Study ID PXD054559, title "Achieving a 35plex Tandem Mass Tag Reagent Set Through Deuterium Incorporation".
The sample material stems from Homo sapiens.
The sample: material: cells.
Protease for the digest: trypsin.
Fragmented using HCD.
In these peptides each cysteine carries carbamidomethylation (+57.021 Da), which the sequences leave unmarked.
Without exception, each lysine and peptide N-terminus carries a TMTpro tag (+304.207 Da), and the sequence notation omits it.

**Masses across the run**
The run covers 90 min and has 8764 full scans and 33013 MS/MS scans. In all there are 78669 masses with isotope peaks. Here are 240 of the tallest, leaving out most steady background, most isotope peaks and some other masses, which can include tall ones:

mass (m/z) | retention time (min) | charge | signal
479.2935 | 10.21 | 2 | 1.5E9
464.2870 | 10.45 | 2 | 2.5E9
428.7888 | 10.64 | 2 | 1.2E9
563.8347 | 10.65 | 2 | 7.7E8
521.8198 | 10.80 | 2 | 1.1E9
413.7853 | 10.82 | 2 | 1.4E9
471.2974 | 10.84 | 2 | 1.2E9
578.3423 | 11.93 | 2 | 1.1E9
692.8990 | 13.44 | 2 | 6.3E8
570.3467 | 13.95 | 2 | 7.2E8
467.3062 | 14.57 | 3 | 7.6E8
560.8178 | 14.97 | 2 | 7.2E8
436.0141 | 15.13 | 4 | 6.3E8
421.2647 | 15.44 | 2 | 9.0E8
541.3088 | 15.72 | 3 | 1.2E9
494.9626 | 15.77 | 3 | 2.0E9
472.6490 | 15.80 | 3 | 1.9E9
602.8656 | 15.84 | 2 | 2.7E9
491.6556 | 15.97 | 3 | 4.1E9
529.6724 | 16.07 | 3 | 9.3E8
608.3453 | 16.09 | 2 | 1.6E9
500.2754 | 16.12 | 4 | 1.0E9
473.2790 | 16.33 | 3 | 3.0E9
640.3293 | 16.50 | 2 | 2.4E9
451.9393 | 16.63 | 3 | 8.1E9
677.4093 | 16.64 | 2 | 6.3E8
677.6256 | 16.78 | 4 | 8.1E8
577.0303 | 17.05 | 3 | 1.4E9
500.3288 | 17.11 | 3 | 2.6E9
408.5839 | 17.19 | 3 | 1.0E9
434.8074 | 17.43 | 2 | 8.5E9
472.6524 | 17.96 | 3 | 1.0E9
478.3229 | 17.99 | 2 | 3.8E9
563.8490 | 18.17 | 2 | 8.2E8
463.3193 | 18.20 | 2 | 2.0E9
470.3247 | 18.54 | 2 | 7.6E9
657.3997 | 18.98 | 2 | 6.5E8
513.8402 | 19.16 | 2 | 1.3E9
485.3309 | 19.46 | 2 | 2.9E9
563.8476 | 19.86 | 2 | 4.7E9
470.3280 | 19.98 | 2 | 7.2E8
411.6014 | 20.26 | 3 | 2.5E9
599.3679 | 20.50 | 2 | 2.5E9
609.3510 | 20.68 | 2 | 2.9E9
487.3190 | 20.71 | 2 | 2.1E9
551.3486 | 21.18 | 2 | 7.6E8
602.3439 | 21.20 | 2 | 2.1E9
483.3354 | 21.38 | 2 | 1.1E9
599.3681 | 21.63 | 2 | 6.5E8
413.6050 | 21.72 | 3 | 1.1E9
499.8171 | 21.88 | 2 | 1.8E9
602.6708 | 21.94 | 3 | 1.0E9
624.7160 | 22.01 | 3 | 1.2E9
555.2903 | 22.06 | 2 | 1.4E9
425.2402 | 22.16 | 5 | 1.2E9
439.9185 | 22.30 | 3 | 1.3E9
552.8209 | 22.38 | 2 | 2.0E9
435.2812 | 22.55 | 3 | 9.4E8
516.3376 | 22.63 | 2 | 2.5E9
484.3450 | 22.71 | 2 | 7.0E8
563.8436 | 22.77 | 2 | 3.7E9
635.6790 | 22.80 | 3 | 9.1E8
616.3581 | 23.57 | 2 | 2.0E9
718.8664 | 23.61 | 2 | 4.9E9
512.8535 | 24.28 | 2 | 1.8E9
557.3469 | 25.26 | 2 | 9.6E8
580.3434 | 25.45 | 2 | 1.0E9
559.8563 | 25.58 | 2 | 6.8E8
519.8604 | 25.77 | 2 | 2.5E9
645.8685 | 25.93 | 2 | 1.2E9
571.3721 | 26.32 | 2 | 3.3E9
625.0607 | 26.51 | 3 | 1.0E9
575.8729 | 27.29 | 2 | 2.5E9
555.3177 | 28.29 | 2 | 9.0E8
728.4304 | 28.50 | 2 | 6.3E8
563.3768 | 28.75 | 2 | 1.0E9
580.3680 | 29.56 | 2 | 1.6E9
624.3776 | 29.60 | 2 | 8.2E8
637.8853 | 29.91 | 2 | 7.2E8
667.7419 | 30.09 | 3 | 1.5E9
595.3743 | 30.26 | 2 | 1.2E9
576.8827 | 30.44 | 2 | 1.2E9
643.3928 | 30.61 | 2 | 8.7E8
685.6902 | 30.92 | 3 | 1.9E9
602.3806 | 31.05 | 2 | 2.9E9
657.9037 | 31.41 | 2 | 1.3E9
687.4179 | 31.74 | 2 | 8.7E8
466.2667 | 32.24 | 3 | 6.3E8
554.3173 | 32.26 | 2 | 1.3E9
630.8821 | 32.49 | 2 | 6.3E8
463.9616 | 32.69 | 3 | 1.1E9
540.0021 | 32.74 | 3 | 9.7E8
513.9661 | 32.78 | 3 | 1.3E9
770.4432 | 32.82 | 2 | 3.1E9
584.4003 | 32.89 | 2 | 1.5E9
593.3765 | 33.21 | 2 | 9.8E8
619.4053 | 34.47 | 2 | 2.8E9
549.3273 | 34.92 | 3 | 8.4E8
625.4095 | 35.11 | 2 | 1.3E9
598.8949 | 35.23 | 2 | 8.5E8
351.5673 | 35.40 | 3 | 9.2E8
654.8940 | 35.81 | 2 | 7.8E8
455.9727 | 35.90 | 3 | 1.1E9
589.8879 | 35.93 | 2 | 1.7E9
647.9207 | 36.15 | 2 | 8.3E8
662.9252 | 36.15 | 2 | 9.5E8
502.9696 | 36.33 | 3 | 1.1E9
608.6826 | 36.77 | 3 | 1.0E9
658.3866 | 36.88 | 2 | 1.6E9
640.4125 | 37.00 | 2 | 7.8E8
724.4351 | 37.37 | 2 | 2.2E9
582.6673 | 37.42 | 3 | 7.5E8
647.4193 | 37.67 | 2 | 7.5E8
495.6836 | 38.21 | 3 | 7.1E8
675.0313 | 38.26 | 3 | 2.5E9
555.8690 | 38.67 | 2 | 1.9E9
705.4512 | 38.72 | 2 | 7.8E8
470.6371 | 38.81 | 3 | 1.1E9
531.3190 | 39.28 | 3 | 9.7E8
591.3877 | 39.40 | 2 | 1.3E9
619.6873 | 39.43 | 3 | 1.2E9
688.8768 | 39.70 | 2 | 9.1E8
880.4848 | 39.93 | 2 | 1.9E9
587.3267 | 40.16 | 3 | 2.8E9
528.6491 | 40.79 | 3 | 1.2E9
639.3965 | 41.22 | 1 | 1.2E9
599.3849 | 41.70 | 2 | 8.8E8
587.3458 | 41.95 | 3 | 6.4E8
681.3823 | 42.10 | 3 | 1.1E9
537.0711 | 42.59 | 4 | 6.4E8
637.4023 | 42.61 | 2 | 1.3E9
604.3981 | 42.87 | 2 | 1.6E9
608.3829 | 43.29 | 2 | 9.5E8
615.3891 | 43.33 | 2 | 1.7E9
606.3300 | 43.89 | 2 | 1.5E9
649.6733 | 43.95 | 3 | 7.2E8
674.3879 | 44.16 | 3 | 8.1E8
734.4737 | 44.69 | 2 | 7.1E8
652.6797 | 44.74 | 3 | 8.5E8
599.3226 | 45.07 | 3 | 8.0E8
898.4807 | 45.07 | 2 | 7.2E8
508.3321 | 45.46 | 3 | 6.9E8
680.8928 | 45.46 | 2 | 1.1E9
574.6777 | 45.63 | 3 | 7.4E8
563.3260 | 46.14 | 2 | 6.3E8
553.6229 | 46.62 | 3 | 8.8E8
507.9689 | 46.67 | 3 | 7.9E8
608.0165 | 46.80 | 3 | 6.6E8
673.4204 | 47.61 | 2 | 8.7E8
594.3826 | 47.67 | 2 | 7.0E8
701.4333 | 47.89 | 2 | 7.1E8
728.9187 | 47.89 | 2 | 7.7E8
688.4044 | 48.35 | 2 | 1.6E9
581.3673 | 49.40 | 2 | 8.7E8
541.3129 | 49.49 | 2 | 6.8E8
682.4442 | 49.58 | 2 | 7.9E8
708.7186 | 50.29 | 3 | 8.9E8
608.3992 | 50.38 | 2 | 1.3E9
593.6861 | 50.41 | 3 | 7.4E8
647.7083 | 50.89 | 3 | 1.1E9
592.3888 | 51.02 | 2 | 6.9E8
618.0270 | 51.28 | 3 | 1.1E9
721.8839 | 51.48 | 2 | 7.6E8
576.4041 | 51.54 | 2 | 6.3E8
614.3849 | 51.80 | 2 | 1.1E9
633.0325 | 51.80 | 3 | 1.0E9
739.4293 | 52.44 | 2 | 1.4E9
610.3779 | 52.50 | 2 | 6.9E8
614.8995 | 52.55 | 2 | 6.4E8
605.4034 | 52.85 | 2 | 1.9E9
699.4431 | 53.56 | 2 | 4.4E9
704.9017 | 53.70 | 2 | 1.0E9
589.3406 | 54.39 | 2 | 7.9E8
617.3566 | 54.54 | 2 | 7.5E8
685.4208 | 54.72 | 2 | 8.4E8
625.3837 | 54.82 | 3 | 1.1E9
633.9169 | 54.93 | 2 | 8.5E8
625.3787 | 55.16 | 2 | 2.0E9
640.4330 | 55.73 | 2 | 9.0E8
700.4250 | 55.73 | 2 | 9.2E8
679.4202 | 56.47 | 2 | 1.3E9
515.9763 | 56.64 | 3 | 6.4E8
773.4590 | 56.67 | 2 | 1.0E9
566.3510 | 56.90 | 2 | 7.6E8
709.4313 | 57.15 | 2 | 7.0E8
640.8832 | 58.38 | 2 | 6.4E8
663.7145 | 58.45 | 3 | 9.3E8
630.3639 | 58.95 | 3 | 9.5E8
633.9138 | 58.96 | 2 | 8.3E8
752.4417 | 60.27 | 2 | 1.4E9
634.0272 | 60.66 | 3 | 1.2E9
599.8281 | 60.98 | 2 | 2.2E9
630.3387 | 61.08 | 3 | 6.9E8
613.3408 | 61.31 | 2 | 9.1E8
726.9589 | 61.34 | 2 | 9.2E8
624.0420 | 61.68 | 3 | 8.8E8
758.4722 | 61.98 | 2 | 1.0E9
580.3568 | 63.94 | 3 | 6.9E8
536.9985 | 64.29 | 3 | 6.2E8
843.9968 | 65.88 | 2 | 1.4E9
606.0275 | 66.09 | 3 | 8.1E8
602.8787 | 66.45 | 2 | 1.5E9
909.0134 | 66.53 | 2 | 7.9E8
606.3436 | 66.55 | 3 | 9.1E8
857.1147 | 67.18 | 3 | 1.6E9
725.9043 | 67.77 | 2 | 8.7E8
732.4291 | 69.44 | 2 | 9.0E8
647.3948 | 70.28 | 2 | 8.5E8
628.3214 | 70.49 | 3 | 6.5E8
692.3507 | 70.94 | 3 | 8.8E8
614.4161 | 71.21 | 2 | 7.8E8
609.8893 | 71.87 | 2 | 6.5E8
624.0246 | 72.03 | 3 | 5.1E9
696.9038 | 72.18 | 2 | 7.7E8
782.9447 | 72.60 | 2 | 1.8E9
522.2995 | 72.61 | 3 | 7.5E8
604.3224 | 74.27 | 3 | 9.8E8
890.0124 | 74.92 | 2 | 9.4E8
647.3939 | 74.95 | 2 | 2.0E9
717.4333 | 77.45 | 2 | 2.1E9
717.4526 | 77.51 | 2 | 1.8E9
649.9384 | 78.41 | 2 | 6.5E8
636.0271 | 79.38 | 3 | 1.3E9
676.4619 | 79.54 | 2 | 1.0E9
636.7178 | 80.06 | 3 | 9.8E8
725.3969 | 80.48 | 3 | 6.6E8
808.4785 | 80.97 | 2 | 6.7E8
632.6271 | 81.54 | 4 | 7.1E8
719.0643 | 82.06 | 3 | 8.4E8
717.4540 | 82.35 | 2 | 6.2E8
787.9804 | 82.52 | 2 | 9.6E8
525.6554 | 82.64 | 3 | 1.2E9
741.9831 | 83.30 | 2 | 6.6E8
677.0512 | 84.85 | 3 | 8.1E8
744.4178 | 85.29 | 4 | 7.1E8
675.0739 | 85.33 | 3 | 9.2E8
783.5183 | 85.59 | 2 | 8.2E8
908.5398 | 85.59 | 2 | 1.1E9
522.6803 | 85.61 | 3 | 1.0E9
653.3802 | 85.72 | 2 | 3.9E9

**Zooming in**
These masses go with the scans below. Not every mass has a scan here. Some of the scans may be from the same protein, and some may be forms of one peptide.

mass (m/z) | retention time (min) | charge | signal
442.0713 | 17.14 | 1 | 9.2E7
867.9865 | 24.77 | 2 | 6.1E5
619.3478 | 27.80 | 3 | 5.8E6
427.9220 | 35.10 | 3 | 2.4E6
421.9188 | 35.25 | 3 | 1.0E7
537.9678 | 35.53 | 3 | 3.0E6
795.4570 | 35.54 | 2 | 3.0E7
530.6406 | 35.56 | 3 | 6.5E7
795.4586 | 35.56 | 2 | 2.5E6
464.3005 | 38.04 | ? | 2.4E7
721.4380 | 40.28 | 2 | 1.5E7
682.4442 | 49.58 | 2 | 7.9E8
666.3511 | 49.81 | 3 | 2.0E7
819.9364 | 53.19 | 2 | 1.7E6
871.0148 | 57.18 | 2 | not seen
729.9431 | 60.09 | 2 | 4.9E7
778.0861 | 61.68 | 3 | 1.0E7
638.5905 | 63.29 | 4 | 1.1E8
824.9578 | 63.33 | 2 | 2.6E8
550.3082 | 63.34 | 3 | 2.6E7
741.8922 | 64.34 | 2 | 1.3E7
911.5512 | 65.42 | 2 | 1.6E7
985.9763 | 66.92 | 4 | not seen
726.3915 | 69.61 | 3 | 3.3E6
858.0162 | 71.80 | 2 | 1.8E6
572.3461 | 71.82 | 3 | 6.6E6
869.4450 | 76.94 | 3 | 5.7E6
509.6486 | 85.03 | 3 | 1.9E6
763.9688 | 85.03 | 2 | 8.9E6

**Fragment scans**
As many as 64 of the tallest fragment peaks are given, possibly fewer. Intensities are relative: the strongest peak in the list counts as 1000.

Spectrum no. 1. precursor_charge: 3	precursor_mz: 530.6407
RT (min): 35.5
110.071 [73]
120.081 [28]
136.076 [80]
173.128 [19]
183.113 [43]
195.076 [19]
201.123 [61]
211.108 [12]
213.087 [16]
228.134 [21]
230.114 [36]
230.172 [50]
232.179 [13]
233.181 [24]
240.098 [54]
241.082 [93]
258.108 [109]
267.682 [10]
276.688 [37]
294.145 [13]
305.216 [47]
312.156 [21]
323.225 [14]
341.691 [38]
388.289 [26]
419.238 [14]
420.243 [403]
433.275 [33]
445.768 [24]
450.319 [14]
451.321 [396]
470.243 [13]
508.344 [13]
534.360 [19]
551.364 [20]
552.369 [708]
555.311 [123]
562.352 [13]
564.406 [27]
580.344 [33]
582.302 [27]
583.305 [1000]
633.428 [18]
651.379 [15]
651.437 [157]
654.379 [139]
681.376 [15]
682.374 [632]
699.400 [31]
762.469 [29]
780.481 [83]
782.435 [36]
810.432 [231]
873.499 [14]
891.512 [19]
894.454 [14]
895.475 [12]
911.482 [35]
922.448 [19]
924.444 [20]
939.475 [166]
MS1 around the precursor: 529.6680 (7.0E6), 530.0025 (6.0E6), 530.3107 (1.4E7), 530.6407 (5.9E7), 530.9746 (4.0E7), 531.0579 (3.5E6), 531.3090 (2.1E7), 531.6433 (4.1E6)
Shortlist:
  DYVQEVTK, probability 0.99
From: Phosducin-like protein 3 (PDCL3, Q9H2J4)
Fragment matches: 451.321 is y1+, 552.369 is y2+, 276.688 is y2++, 651.437 is y3+, 780.481 is y4+, 420.243 is b1+, 583.305 is b2+, 682.374 is b3+, 810.432 is b4+, 939.475 is b5+, 534.360 is y2-H2O+, 267.682 is y2-H2O++, 633.428 is y3-H2O+, 762.469 is y4-H2O+, 891.512 is y5-NH3+, 445.768 is y5-H2O++, 922.448 is b5-NH3+, 555.311 is a2+, 654.379 is a3+, 782.435 is a4+, 911.482 is a5+, 173.128 is int VT-CO, 183.113 is int VT-H2O, 201.123 is int VT, 228.134 is int VQ, 230.114 is int QE-CO, 240.098 is int QE-H2O, 258.108 is int QE, 136.076 is Y immonium, 305.216 is tag ion

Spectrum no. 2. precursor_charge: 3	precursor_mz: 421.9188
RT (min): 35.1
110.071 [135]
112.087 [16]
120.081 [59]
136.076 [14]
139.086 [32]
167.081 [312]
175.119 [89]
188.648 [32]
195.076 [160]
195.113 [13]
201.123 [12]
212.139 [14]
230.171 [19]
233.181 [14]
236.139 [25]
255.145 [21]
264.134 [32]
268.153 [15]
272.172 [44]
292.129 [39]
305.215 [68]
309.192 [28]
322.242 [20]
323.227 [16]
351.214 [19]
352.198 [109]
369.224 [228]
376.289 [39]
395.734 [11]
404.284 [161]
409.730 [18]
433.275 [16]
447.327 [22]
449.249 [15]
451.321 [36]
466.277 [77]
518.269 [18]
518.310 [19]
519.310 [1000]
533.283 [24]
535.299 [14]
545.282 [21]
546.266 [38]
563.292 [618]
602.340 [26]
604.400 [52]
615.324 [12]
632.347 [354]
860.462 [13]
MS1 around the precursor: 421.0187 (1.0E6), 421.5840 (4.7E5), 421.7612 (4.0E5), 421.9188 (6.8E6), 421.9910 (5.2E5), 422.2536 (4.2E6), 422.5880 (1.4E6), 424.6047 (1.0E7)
Shortlist:
  VDIPS[-18.0106]PPPR, probability 0.90
From: Kelch domain-containing protein 4 (KLHDC4, Q8TBB5)
Fragment matches: 175.119 is y1+, 272.172 is y2+, 369.224 is y3+, 466.277 is y4+, 535.299 is y5+, 268.153 is y5++, 632.347 is y6+, 860.462 is y8+, 404.284 is b1+, 519.310 is b2+, 255.145 is y2-NH3+, 351.214 is y3-H2O+, 352.198 is y3-NH3+, 449.249 is y4-NH3+, 518.269 is y5-NH3+, 615.324 is y6-NH3+, 376.289 is a1+, 604.400 is a3+, 139.086 is int PS[-18.0106]-CO, 167.081 is int PS[-18.0106], 195.113 is int PP, 264.134 is int PS[-18.0106]P, 112.087 is R-NH3 immonium, 305.215 is tag ion

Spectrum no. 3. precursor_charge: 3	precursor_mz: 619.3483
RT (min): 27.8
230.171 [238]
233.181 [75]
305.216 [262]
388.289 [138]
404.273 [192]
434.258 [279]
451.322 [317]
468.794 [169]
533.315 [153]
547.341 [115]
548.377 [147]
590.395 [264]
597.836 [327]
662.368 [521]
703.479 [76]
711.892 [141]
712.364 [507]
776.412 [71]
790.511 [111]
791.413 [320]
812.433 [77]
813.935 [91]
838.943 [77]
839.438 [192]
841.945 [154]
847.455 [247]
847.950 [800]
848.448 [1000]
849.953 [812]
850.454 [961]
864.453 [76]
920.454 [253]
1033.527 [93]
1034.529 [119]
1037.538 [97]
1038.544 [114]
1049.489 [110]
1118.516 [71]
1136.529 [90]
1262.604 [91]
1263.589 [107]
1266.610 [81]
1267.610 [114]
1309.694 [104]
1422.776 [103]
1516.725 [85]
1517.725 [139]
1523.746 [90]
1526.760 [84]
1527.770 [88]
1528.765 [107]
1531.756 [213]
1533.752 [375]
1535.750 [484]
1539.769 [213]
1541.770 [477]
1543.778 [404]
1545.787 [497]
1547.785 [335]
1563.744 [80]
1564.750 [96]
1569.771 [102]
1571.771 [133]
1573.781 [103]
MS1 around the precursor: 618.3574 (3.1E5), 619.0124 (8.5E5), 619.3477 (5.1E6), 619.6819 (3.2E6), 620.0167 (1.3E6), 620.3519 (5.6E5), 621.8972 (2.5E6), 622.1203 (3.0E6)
Shortlist:
  ELDEEESIRK, probability 0.99
From: KIF-binding protein (KIFBP, Q96EK5)
Fragment matches: 451.322 is y1+, 404.273 is y4++, 468.794 is y5++, 533.315 is y6++, 597.836 is y7++, 1309.694 is y8+, 1422.776 is y9+, 711.892 is y9++, 434.258 is b1+, 547.341 is b2+, 662.368 is b3+, 791.413 is b4+, 920.454 is b5+, 1049.489 is b6+, 1136.529 is b7+, 590.395 is y2-NH3+, 703.479 is y3-NH3+, 790.511 is y4-NH3+, 1118.516 is b7-H2O+, 305.216 is tag ion

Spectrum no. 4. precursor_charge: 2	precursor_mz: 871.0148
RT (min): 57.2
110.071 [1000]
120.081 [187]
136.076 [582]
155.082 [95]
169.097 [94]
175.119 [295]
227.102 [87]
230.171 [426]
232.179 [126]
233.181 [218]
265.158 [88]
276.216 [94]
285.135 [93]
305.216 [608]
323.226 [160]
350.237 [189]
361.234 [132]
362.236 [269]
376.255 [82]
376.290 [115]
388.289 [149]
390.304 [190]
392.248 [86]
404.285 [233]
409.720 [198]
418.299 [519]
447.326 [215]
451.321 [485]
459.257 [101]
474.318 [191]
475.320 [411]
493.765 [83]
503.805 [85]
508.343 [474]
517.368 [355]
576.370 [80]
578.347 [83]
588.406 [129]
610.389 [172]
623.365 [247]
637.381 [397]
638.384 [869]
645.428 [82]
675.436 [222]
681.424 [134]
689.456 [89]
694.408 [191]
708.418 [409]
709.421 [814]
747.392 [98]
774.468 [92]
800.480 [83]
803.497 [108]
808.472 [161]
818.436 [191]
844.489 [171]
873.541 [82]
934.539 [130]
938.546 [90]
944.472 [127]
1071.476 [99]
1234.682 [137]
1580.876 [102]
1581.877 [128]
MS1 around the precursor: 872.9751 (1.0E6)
Shortlist:
  LVATNMIAN[+0.9840]GK, probability 0.99
From: WD repeat-containing protein 11 (WDR11, Q9BZH6)
Fragment matches: 451.321 is y1+, 508.343 is y2+, 623.365 is y3+, 694.408 is y4+, 418.299 is b1+, 517.368 is b2+, 588.406 is b3+, 689.456 is b4+, 803.497 is b5+, 934.539 is b6+, 390.304 is a1+, 305.216 is tag ion

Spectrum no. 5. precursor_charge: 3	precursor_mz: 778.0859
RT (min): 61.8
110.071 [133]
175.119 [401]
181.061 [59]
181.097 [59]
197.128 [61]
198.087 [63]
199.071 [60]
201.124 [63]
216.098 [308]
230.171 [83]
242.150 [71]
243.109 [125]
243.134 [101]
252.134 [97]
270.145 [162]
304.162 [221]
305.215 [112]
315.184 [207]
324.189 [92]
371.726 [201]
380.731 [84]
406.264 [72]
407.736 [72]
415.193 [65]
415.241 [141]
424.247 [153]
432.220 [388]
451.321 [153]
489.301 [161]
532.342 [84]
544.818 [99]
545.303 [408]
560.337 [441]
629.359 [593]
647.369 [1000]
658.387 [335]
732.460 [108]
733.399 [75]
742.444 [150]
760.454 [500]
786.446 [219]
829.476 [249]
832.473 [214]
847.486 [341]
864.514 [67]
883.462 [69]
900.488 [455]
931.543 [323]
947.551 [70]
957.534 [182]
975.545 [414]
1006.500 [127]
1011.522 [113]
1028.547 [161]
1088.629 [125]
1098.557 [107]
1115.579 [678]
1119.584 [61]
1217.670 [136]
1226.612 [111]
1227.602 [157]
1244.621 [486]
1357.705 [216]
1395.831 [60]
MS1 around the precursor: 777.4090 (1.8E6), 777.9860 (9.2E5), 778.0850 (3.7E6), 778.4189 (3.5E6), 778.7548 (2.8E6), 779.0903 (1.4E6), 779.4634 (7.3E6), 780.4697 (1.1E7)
Shortlist:
  PSASLSQLESQNQLLQER, probability 0.99
From: Cingulin (CGN, Q9P2M7)
Fragment matches: 175.119 is y1+, 304.162 is y2+, 432.220 is y3+, 545.303 is y4+, 658.387 is y5+, 786.446 is y6+, 900.488 is y7+, 1028.547 is y8+, 1115.579 is y9+, 1244.621 is y10+, 1357.705 is y11+, 489.301 is b2+, 560.337 is b3+, 647.369 is b4+, 760.454 is b5+, 847.486 is b6+, 975.545 is b7+, 1088.629 is b8+, 1217.670 is b9+, 415.193 is y3-NH3+, 883.462 is y7-NH3+, 1011.522 is y8-NH3+, 1098.557 is y9-NH3+, 1226.612 is y10-H2O+, 1227.602 is y10-NH3+, 629.359 is b4-H2O+, 742.444 is b5-H2O+, 829.476 is b6-H2O+, 957.534 is b7-H2O+, 532.342 is a3+, 732.460 is a5+, 947.551 is a7+, 198.087 is int SQ-H2O, 201.124 is int SL, 216.098 is int SQ, 242.150 is int QL, 243.109 is int QN, 243.134 is int LE, 305.215 is tag ion

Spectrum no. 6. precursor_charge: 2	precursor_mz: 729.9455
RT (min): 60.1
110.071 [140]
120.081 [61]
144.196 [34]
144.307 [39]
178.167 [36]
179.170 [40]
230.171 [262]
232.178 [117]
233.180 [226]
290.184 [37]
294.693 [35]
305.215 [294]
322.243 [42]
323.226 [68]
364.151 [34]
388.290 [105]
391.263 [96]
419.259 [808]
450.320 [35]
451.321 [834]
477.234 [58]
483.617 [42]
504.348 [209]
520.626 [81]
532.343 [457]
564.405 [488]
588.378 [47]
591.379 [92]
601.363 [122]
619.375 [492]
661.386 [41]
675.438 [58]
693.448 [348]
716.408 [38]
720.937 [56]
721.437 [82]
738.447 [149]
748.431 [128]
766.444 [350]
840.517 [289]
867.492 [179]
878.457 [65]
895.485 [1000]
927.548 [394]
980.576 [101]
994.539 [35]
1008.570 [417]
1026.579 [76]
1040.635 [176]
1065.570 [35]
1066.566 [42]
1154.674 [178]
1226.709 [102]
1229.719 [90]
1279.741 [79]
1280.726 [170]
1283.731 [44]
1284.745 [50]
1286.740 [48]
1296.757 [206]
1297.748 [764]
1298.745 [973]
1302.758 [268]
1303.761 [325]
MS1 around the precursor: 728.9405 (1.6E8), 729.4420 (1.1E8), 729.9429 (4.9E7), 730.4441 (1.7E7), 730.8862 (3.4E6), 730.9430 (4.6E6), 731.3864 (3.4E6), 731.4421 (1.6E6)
Shortlist:
  NLSFEIK, probability 0.99
From: Tyrosine-protein phosphatase non-receptor type 12 (PTPN12, Q05209)
Fragment matches: 451.321 is y1+, 564.405 is y2+, 693.448 is y3+, 840.517 is y4+, 927.548 is y5+, 1040.635 is y6+, 419.259 is b1+, 532.343 is b2+, 619.375 is b3+, 766.444 is b4+, 895.485 is b5+, 1008.570 is b6+, 675.438 is y3-H2O+, 601.363 is b3-H2O+, 748.431 is b4-H2O+, 878.457 is b5-NH3+, 391.263 is a1+, 504.348 is a2+, 591.379 is a3+, 738.447 is a4+, 867.492 is a5+, 980.576 is a6+, 720.937 is parent-H2O++, 721.437 is parent-NH3++, 364.151 is int SFE, 477.234 is int LSFE, 120.081 is F immonium, 305.215 is tag ion

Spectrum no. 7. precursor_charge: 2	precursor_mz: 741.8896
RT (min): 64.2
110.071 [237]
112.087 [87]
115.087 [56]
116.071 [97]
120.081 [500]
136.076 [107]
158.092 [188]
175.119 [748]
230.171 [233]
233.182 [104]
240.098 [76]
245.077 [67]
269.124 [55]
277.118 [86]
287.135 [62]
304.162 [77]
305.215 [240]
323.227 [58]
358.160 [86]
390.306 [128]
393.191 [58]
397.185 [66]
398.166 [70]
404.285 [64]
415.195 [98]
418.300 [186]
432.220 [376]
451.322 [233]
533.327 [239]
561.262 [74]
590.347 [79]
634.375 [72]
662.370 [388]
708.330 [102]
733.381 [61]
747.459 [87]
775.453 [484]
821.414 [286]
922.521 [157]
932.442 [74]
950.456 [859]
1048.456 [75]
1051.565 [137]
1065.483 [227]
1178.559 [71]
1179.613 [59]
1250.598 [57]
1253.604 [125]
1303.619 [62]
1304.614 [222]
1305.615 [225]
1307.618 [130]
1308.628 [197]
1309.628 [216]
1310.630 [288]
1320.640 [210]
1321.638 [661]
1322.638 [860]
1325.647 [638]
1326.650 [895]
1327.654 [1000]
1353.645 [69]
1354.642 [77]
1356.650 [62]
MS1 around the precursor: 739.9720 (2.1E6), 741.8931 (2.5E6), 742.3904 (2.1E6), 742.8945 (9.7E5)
Shortlist:
  LDELFEQER, probability 0.99
From: CXXC-type zinc finger protein 1 (CXXC1, Q9P0U4)
Fragment matches: 175.119 is y1+, 304.162 is y2+, 432.220 is y3+, 561.262 is y4+, 708.330 is y5+, 821.414 is y6+, 950.456 is y7+, 1065.483 is y8+, 418.300 is b1+, 533.327 is b2+, 662.370 is b3+, 775.453 is b4+, 922.521 is b5+, 1051.565 is b6+, 1179.613 is b7+, 158.092 is y1-NH3+, 287.135 is y2-NH3+, 415.195 is y3-NH3+, 932.442 is y7-H2O+, 1048.456 is y8-NH3+, 390.306 is a1+, 634.375 is a3+, 747.459 is a4+, 733.381 is parent-NH3++, 245.077 is int DE, 277.118 is int FE, 358.160 is int DEL, 112.087 is R-NH3 immonium, 120.081 is F immonium, 305.215 is tag ion

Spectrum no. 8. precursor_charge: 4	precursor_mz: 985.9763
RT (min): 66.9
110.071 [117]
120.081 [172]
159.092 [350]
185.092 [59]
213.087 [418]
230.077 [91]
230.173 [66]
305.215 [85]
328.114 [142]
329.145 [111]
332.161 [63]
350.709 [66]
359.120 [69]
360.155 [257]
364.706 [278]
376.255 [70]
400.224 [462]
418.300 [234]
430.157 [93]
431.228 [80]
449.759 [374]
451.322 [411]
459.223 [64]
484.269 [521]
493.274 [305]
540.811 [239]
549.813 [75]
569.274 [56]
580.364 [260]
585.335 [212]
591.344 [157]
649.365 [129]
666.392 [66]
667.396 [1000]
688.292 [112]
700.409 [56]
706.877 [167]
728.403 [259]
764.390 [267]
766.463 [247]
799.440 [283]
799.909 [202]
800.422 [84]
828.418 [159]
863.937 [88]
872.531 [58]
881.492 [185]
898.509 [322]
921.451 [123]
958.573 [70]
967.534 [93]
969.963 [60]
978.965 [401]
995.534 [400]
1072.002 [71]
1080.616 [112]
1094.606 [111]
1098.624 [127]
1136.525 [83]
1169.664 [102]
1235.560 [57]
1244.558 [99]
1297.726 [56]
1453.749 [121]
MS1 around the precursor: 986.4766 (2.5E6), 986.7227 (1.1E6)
Shortlist:
  ASAGHAVSIAQDDAGADDWETDPDFVNDVSEK, probability 0.99
From: Src substrate cortactin (CTTN, Q14247)
Fragment matches: 451.322 is y1+, 580.364 is y2+, 667.396 is y3+, 766.463 is y4+, 881.492 is y5+, 995.534 is y6+, 1094.606 is y7+, 1453.749 is y10+, 376.255 is b1+, 591.344 is b4+, 728.403 is b5+, 364.706 is b5++, 799.440 is b6+, 400.224 is b6++, 898.509 is b7+, 449.759 is b7++, 493.274 is b8++, 1098.624 is b9+, 549.813 is b9++, 1169.664 is b10+, 585.335 is b10++, 1297.726 is b11+, 649.365 is b11++, 706.877 is b12++, 764.390 is b13++, 799.909 is b14++, 828.418 is b15++, 863.937 is b16++, 921.451 is b17++, 978.965 is b18++, 1072.002 is b19++, 1136.525 is b20++, 1244.558 is b22++, 967.534 is b8-H2O+, 484.269 is b8-H2O++, 1080.616 is b9-H2O+, 540.811 is b9-H2O++, 969.963 is b18-H2O++, 1235.560 is b22-H2O++, 700.409 is a5+, 185.092 is int DP-CO, 213.087 is int DP, 230.077 is int ND, 328.114 is int DPD, 329.145 is int VND, 359.120 is int QDD, 360.155 is int PDF, 430.157 is int AQDD, 459.223 is int PDFV, 688.292 is int PDFVND, 110.071 is H immonium, 120.081 is F immonium, 159.092 is W immonium, 305.215 is tag ion

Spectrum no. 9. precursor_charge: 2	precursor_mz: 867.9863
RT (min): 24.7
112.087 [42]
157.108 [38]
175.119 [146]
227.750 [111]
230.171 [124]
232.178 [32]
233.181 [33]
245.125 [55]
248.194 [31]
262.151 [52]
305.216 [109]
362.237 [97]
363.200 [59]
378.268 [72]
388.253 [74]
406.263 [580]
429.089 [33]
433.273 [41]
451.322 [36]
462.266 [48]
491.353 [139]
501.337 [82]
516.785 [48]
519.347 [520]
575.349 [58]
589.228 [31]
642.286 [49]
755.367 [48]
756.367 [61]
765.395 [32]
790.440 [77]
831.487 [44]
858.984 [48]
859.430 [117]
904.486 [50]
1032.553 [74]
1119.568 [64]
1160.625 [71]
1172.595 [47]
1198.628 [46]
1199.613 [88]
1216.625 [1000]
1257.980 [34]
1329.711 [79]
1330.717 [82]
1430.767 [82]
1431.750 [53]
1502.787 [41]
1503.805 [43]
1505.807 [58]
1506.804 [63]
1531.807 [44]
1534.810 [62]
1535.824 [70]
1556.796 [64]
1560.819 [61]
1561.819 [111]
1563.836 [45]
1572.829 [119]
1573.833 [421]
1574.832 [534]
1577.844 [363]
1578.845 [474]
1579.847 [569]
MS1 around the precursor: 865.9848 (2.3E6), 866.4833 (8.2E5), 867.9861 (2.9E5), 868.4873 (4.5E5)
Shortlist:
  TIPSQNSQIVTSR, probability 0.99
From: Centrosome-associated protein ALMS1 (ALMS1, Q8TCU4)
Fragment matches: 175.119 is y1+, 262.151 is y2+, 363.200 is y3+, 462.266 is y4+, 575.349 is y5+, 790.440 is y7+, 904.486 is y8+, 1119.568 is y10+, 1216.625 is y11+, 1329.711 is y12+, 406.263 is b1+, 519.347 is b2+, 831.487 is b5+, 1032.553 is b7+, 1160.625 is b8+, 157.108 is y1-H2O+, 245.125 is y2-NH3+, 1198.628 is y11-H2O+, 1199.613 is y11-NH3+, 501.337 is b2-H2O+, 378.268 is a1+, 491.353 is a2+, 858.984 is parent-H2O++, 642.286 is int PSQNSQ, 112.087 is R-NH3 immonium, 305.216 is tag ion, 1330.717 is y12+ isotope

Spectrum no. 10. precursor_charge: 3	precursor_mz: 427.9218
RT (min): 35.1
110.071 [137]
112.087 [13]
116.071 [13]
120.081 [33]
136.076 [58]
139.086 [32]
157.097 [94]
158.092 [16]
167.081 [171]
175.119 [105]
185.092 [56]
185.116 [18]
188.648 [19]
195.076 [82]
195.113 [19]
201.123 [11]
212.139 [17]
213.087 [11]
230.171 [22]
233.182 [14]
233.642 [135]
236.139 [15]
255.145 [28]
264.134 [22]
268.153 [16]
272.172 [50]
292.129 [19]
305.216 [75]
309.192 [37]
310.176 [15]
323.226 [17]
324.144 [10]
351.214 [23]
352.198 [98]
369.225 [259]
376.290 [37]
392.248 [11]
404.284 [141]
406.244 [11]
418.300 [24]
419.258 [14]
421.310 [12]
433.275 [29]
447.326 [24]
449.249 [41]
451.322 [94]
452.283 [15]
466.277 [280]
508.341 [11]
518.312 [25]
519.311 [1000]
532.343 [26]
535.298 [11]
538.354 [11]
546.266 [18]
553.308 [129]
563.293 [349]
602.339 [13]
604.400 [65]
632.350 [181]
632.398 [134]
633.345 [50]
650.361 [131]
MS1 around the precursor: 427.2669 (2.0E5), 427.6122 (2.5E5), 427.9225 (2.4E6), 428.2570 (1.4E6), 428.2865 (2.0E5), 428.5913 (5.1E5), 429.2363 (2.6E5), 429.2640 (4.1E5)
Relative to scan 2, the neutral mass is about 18.01 Da heavier. Recurring here: that scan's b1+, b2+, y1+, y2+, y3+ and y4+. Moved by the same mass: that scan's y5+ to 553.308, y6+ to 650.361.
Shortlist:
  VDIPSPPPR, probability 0.99
From: Kelch domain-containing protein 4 (KLHDC4, Q8TBB5)
Fragment matches: 175.119 is y1+, 272.172 is y2+, 369.225 is y3+, 185.116 is y3++, 466.277 is y4+, 233.642 is y4++, 553.308 is y5+, 650.361 is y6+, 404.284 is b1+, 519.311 is b2+, 632.398 is b3+, 158.092 is y1-NH3+, 255.145 is y2-NH3+, 351.214 is y3-H2O+, 352.198 is y3-NH3+, 449.249 is y4-NH3+, 535.298 is y5-H2O+, 268.153 is y5-H2O++, 632.350 is y6-H2O+, 376.290 is a1+, 604.400 is a3+, 157.097 is int PS-CO, 167.081 is int PS-H2O, 185.092 is int PS, 195.113 is int PP, 112.087 is R-NH3 immonium, 305.216 is tag ion

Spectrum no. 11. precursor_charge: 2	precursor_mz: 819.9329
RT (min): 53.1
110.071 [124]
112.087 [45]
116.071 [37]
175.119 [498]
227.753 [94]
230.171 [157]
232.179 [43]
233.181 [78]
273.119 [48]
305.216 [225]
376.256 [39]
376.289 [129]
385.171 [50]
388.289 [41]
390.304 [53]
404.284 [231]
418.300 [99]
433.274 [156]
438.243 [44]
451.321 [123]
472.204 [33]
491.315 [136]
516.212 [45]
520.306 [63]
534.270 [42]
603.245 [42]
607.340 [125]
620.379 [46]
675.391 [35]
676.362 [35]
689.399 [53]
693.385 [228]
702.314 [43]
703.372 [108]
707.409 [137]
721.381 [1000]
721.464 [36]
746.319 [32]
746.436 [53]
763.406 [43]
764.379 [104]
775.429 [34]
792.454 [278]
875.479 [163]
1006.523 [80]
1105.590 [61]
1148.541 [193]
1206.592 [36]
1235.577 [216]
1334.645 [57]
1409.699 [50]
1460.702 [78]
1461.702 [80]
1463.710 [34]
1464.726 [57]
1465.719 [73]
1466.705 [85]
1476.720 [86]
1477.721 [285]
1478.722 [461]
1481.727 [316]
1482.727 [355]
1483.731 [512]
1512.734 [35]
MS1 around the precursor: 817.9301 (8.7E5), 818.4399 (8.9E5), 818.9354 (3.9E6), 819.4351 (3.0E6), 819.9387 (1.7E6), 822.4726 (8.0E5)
Shortlist:
  VSPSAEMVMIDR, probability 0.99
From: BRD4-interacting chromatin-remodeling complex-associated protein (BICRA, Q9NZM4)
Fragment matches: 175.119 is y1+, 534.270 is y4+, 764.379 is y6+, 1148.541 is y10+, 1235.577 is y11+, 404.284 is b1+, 491.315 is b2+, 746.436 is b5+, 875.479 is b6+, 1006.523 is b7+, 1105.590 is b8+, 1464.726 is b11+, 273.119 is y2-NH3+, 376.289 is a1+, 385.171 is int PSAE, 516.212 is int PSAEM, 112.087 is R-NH3 immonium, 305.216 is tag ion, 1465.719 is b11+ isotope

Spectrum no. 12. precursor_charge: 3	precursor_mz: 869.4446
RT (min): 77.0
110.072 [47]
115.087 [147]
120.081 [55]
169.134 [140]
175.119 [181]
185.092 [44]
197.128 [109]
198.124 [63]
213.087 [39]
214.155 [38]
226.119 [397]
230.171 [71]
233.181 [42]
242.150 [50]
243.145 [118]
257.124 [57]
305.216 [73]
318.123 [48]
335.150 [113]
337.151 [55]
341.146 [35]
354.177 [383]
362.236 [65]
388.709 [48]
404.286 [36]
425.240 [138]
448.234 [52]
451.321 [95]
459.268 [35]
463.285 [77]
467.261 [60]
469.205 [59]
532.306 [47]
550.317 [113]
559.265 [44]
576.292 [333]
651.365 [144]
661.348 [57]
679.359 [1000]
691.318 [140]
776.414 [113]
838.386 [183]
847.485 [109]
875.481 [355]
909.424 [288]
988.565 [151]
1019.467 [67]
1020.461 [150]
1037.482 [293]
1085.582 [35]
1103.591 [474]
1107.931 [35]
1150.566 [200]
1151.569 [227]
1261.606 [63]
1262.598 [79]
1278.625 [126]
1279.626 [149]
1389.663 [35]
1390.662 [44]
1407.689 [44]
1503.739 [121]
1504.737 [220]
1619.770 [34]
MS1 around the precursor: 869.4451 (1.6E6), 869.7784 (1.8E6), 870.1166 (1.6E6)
Shortlist:
  GTSEPVLDPQQIQAFDQLCR, probability 0.99
From: Vacuolar protein sorting-associated protein 8 homolog (VPS8, Q8N3P4)
Fragment matches: 175.119 is y1+, 335.150 is y2+, 448.234 is y3+, 576.292 is y4+, 691.318 is y5+, 838.386 is y6+, 909.424 is y7+, 1037.482 is y8+, 1150.566 is y9+, 1278.625 is y10+, 1503.739 is y12+, 362.236 is b1+, 463.285 is b2+, 550.317 is b3+, 679.359 is b4+, 776.414 is b5+, 875.481 is b6+, 988.565 is b7+, 1103.591 is b8+, 318.123 is y2-NH3+, 559.265 is y4-NH3+, 1019.467 is y8-H2O+, 1020.461 is y8-NH3+, 1261.606 is y10-NH3+, 1389.663 is y11-NH3+, 532.306 is b3-H2O+, 661.348 is b4-H2O+, 1085.582 is b8-H2O+, 651.365 is a4+, 847.485 is a6+, 169.134 is int PV-CO, 185.092 is int DP-CO, 197.128 is int PV, 198.124 is int PQ-CO, 213.087 is int DP, 214.155 is int QI-CO, 226.119 is int PQ, 242.150 is int QI, 257.124 is int QQ, 341.146 is int DPQ, 354.177 is int PQQ, 425.240 is int PVLD, 467.261 is int PQQI, 469.205 is int DPQQ, 120.081 is F immonium, 305.216 is tag ion, 1151.569 is y9+ isotope, 1279.626 is y10+ isotope, 1390.662 is y11-NH3+ isotope, 1504.737 is y12+ isotope

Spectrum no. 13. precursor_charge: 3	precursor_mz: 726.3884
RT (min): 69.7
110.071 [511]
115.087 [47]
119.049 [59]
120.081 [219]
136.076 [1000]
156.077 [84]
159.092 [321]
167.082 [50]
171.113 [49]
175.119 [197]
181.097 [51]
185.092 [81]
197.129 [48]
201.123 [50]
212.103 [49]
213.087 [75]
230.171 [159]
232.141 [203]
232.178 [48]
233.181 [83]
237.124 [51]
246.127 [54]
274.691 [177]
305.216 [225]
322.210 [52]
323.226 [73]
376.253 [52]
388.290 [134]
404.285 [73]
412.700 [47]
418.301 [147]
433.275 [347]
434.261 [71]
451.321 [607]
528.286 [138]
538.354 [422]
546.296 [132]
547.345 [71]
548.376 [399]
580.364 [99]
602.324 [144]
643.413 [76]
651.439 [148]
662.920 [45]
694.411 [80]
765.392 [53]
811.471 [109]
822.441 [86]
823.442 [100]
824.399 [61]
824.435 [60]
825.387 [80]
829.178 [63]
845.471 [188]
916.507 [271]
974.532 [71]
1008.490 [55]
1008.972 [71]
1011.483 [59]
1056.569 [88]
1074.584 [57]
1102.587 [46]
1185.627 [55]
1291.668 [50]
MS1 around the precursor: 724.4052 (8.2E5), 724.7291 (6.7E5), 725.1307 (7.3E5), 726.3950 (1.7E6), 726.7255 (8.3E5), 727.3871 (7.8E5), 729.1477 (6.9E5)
Shortlist:
  QPLSDAWTYCISK, probability 0.99
From: Kelch domain-containing protein 2 (KLHDC2, Q9Y2U9)
Fragment matches: 451.321 is y1+, 538.354 is y2+, 651.439 is y3+, 811.471 is y4+, 974.532 is y5+, 433.275 is b1+, 643.413 is b3+, 845.471 is b5+, 916.507 is b6+, 1102.587 is b7+, 1185.627 is b8-H2O+, 201.123 is int LS, 136.076 is Y immonium, 159.092 is W immonium, 305.216 is tag ion

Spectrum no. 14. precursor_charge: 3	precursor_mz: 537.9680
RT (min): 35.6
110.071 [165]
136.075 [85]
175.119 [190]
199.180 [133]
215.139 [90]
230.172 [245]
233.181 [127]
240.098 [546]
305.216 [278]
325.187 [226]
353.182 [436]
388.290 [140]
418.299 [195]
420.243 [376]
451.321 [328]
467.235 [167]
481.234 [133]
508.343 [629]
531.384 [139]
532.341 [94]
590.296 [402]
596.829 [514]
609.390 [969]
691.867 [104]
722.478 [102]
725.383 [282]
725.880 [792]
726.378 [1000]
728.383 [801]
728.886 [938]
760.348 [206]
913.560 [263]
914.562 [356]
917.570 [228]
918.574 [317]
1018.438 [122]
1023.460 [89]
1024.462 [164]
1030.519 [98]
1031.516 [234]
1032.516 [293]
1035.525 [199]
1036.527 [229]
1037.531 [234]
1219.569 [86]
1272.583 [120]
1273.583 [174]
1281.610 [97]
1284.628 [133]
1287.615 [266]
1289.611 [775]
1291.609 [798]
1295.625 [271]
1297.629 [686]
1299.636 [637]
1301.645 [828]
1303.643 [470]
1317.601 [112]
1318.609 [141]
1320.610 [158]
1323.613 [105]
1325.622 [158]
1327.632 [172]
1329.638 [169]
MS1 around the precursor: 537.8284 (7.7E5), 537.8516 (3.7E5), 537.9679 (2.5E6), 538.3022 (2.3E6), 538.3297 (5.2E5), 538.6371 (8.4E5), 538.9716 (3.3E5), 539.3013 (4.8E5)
Shortlist: none found

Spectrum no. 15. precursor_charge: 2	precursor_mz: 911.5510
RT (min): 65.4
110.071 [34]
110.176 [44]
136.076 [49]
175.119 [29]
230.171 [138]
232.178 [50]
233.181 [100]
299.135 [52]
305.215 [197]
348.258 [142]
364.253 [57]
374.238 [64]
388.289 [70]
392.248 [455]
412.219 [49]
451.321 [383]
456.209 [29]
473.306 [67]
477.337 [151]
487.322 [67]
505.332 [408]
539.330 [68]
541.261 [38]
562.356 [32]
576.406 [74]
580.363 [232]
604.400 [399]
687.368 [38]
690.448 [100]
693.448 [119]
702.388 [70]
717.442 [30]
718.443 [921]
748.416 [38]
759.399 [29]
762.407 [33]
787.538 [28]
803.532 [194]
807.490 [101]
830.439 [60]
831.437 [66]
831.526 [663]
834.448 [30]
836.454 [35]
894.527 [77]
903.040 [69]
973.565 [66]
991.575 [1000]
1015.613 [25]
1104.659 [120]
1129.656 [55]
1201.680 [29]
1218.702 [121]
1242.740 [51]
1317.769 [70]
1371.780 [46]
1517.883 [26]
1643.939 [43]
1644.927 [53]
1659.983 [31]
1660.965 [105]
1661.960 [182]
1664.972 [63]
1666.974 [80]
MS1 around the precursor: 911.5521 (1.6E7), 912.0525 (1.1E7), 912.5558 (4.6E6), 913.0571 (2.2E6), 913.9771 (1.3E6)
Shortlist:
  SIVNLPSNLEK, probability 0.99
From: ATP-binding cassette sub-family E member 1 (ABCE1, P61221)
Fragment matches: 451.321 is y1+, 580.363 is y2+, 693.448 is y3+, 807.490 is y4+, 894.527 is y5+, 991.575 is y6+, 1104.659 is y7+, 1218.702 is y8+, 1317.769 is y9+, 392.248 is b1+, 505.332 is b2+, 604.400 is b3+, 718.443 is b4+, 831.526 is b5+, 1015.613 is b7+, 1129.656 is b8+, 1242.740 is b9+, 1371.780 is b10+, 562.356 is y2-H2O+, 973.565 is y6-H2O+, 1201.680 is y8-NH3+, 487.322 is b2-H2O+, 364.253 is a1+, 477.337 is a2+, 576.406 is a3+, 690.448 is a4+, 803.532 is a5+, 903.040 is parent-NH3++, 299.135 is int PSN, 412.219 is int NLPS, 541.261 is int PSNLE, 305.215 is tag ion

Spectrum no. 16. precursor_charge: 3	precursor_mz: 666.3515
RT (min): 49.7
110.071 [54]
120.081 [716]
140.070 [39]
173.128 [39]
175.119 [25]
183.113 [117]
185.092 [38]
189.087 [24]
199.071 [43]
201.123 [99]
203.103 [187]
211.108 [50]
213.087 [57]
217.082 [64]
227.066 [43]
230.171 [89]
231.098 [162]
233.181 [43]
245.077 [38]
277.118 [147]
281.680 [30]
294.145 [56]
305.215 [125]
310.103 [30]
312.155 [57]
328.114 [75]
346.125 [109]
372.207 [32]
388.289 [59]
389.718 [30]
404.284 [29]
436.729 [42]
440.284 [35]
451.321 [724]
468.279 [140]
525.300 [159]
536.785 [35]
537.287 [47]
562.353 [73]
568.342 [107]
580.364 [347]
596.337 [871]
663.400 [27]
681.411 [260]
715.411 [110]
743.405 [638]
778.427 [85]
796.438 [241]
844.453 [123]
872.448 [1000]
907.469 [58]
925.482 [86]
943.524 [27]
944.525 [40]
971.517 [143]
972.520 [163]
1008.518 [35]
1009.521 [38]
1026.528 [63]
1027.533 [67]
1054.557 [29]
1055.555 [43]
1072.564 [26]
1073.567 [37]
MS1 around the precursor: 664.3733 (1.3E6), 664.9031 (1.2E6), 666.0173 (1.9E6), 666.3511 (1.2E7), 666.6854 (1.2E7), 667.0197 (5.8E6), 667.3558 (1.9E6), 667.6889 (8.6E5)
Shortlist:
  YGAFEVTEDTEK, probability 0.99
From: WD repeat-containing protein 11 (WDR11, Q9BZH6)
Fragment matches: 451.321 is y1+, 580.364 is y2+, 681.411 is y3+, 796.438 is y4+, 925.482 is y5+, 1026.528 is y6+, 468.279 is b1+, 525.300 is b2+, 596.337 is b3+, 743.405 is b4+, 872.448 is b5+, 971.517 is b6+, 1072.564 is b7+, 562.353 is y2-H2O+, 281.680 is y2-H2O++, 663.400 is y3-H2O+, 778.427 is y4-H2O+, 389.718 is y4-H2O++, 907.469 is y5-H2O+, 1008.518 is y6-H2O+, 1054.557 is b7-H2O+, 440.284 is a1+, 568.342 is a3+, 715.411 is a4+, 844.453 is a5+, 943.524 is a6+, 173.128 is int VT-CO, 183.113 is int VT-H2O, 189.087 is int DT-CO, 199.071 is int DT-H2O, 201.123 is int VT, 203.103 is int TE-CO, 213.087 is int TE-H2O, 217.082 is int DT, 227.066 is int ED-H2O, 231.098 is int TE, 245.077 is int ED, 277.118 is int FE, 328.114 is int TED-H2O, 346.125 is int TED, 120.081 is F immonium, 305.215 is tag ion, 972.520 is b6+ isotope, 1009.521 is y6-H2O+ isotope, 1027.533 is y6+ isotope

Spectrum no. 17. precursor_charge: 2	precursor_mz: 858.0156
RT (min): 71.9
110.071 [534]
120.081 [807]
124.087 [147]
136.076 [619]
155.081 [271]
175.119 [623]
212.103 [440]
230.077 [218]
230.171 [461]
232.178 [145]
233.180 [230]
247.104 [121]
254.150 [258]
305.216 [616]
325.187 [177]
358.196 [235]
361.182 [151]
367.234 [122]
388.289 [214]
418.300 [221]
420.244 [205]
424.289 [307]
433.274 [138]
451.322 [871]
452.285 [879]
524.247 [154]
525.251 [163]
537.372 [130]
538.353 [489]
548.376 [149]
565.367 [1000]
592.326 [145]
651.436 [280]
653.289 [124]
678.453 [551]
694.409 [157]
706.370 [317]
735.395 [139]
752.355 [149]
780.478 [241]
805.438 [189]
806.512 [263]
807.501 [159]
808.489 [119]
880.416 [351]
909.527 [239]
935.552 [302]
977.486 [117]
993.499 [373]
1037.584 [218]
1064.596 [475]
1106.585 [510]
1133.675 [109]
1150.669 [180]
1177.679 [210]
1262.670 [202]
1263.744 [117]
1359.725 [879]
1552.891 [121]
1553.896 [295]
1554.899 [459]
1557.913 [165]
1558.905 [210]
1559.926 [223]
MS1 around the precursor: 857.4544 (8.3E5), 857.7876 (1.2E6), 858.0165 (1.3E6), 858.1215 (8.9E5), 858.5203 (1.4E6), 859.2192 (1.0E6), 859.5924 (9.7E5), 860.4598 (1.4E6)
Shortlist:
  FLLQEEISK, probability 0.99
From: Caspase-8 (CASP8, Q14790)
Fragment matches: 451.322 is y1+, 538.353 is y2+, 651.436 is y3+, 780.478 is y4+, 909.527 is y5+, 1037.584 is y6+, 1150.669 is y7+, 1263.744 is y8+, 452.285 is b1+, 565.367 is b2+, 678.453 is b3+, 806.512 is b4+, 935.552 is b5+, 1064.596 is b6+, 1177.679 is b7+, 424.289 is a1+, 537.372 is a2+, 120.081 is F immonium, 305.216 is tag ion
Probable second peptide in the scan: DATNVGDEGGFAPNILENK, 3+, precursor 857.12. Ions: 592.326 is b3+, 694.409 is y3+, 706.370 is b4+, 805.438 is b5+, 977.486 is b7+

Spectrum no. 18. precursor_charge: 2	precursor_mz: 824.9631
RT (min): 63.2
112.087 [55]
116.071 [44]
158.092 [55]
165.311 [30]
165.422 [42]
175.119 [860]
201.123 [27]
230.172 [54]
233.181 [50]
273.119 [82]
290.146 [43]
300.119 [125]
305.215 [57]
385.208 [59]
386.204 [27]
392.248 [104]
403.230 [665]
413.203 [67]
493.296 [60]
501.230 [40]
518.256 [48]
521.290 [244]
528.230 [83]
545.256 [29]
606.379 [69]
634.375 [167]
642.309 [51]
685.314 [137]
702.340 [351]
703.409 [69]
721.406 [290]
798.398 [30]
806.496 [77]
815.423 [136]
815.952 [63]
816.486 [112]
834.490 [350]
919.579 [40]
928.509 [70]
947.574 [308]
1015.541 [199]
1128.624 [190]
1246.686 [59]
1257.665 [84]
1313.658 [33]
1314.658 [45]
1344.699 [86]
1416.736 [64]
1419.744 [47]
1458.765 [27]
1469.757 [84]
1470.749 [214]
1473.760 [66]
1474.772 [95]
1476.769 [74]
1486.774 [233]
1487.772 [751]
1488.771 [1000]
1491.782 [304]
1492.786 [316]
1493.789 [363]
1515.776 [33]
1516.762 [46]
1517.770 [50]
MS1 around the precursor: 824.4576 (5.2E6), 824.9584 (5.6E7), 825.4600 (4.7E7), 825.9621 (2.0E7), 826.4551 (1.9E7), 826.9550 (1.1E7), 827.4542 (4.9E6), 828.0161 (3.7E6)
Shortlist:
  SEISLLPSDIDR, probability 0.99
From: Glycerol-3-phosphate dehydrogenase, mitochondrial (GPD2, P43304)
Fragment matches: 175.119 is y1+, 290.146 is y2+, 403.230 is y3+, 518.256 is y4+, 702.340 is y6+, 815.423 is y7+, 928.509 is y8+, 1015.541 is y9+, 1128.624 is y10+, 1257.665 is y11+, 392.248 is b1+, 521.290 is b2+, 634.375 is b3+, 721.406 is b4+, 834.490 is b5+, 947.574 is b6+, 1246.686 is b9+, 158.092 is y1-NH3+, 273.119 is y2-NH3+, 386.204 is y3-NH3+, 501.230 is y4-NH3+, 685.314 is y6-NH3+, 798.398 is y7-NH3+, 816.486 is b5-H2O+, 493.296 is a2+, 606.379 is a3+, 806.496 is a5+, 919.579 is a6+, 815.952 is parent-H2O++, 201.123 is int IS, 300.119 is int PSD, 413.203 is int LPSD, 528.230 is int PSDID, 112.087 is R-NH3 immonium, 305.215 is tag ion

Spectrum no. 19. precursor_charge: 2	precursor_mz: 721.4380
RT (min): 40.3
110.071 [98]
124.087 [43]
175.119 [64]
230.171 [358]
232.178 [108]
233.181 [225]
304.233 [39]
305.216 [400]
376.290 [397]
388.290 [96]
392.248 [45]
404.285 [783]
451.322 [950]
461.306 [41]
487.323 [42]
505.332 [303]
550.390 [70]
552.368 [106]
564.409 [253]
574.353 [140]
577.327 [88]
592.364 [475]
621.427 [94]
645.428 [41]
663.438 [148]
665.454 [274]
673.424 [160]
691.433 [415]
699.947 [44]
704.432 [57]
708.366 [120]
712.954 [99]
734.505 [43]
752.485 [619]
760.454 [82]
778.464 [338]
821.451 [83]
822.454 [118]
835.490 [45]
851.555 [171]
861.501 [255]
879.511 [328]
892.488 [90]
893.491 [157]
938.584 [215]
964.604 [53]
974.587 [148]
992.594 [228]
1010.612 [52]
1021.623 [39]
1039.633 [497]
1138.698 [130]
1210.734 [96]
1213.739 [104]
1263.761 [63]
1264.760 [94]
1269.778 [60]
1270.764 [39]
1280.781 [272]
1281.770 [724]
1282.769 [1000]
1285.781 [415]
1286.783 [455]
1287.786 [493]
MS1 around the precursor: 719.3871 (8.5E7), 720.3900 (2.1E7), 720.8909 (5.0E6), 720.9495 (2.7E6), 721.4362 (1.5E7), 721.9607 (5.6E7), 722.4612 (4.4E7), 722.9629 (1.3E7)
Shortlist:
  SNAMLAVK, probability 0.90
From: Kelch domain-containing protein 4 (KLHDC4, Q8TBB5)
Fragment matches: 451.322 is y1+, 550.390 is y2+, 621.427 is y3+, 734.505 is y4+, 392.248 is b1+, 577.327 is b3+, 708.366 is b4+, 821.451 is b5+, 892.488 is b6+, 305.216 is tag ion

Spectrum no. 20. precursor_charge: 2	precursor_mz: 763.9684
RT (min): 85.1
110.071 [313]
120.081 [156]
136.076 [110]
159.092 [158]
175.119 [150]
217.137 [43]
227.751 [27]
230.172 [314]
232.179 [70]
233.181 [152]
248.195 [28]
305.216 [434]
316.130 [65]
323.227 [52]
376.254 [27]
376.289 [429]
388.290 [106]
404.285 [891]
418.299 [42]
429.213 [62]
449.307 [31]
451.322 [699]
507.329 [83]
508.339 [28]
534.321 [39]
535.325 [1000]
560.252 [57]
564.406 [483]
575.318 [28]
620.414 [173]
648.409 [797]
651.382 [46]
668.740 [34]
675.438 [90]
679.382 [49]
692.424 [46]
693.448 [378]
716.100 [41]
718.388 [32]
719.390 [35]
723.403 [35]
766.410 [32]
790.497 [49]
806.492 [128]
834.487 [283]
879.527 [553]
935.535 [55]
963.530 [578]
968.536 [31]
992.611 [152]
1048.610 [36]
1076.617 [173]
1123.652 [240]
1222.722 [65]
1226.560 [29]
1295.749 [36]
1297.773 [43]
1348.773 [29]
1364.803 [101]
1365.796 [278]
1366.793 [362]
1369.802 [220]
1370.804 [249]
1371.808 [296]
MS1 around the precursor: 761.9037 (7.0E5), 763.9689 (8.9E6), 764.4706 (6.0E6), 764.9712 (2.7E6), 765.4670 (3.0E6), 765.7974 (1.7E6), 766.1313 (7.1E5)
Shortlist:
  VMIWELK, probability 0.99
From: WD repeat-containing protein 11 (WDR11, Q9BZH6)
Fragment matches: 451.322 is y1+, 564.406 is y2+, 693.448 is y3+, 879.527 is y4+, 992.611 is y5+, 1123.652 is y6+, 404.285 is b1+, 535.325 is b2+, 648.409 is b3+, 834.487 is b4+, 963.530 is b5+, 1076.617 is b6+, 675.438 is y3-H2O+, 376.289 is a1+, 507.329 is a2+, 620.414 is a3+, 806.492 is a4+, 935.535 is a5+, 316.130 is int WE, 429.213 is int IWE, 560.252 is int MIWE, 159.092 is W immonium, 305.216 is tag ion

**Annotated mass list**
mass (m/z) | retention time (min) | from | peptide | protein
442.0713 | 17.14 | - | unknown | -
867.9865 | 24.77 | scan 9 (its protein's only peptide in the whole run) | TIPSQNSQIVTSR | ALMS1 (rests on one peptide)
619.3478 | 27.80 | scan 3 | ELDEEESIRK | KIFBP
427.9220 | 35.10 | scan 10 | VDIPSPPPR | KLHDC4
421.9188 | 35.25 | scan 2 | VDIPS[-18.0106]PPPR | KLHDC4
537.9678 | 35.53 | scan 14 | unknown | -
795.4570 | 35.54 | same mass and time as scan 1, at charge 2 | DYVQEVTK | PDCL3
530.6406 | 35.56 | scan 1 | DYVQEVTK | PDCL3
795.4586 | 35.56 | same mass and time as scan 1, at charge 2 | DYVQEVTK | PDCL3
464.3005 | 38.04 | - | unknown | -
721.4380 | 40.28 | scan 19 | SNAMLAVK | KLHDC4
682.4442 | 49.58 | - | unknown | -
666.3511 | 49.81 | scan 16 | YGAFEVTEDTEK | WDR11
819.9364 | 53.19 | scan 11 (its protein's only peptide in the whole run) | VSPSAEMVMIDR | BICRA (rests on one peptide)
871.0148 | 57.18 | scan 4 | LVATNMIAN[+0.9840]GK | WDR11
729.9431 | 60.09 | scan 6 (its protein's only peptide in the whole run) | NLSFEIK | PTPN12 (rests on one peptide)
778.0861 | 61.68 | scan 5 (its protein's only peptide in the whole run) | PSASLSQLESQNQLLQER | CGN (rests on one peptide)
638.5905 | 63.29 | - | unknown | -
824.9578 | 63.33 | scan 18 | SEISLLPSDIDR | GPD2
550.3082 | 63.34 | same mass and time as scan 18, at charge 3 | SEISLLPSDIDR | GPD2
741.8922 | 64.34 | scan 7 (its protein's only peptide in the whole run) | LDELFEQER | CXXC1 (rests on one peptide)
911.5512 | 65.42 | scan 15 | SIVNLPSNLEK | ABCE1
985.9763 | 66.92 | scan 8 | ASAGHAVSIAQDDAGADDWETDPDFVNDVSEK | CTTN
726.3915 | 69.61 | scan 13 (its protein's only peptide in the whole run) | QPLSDAWTYCISK | KLHDC2 (rests on one peptide)
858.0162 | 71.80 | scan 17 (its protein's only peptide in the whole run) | FLLQEEISK | CASP8 (rests on one peptide)
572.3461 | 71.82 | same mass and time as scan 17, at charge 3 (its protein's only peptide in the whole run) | FLLQEEISK | CASP8 (rests on one peptide)
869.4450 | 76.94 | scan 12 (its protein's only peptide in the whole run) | GTSEPVLDPQQIQAFDQLCR | VPS8 (rests on one peptide)
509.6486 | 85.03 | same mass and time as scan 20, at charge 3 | VMIWELK | WDR11
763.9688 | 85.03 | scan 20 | VMIWELK | WDR11

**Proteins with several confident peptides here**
- Scans 2, 10 and 19: 2 peptides of Kelch domain-containing protein 4 (KLHDC4, Q8TBB5). These scans cover residues 110-118 and 433-440 of its 520 residues.
- Scans 4, 16 and 20: 3 peptides of WD repeat-containing protein 11 (WDR11, Q9BZH6). These scans cover residues 380-386, 1052-1062 and 1163-1174 of its 1224 residues.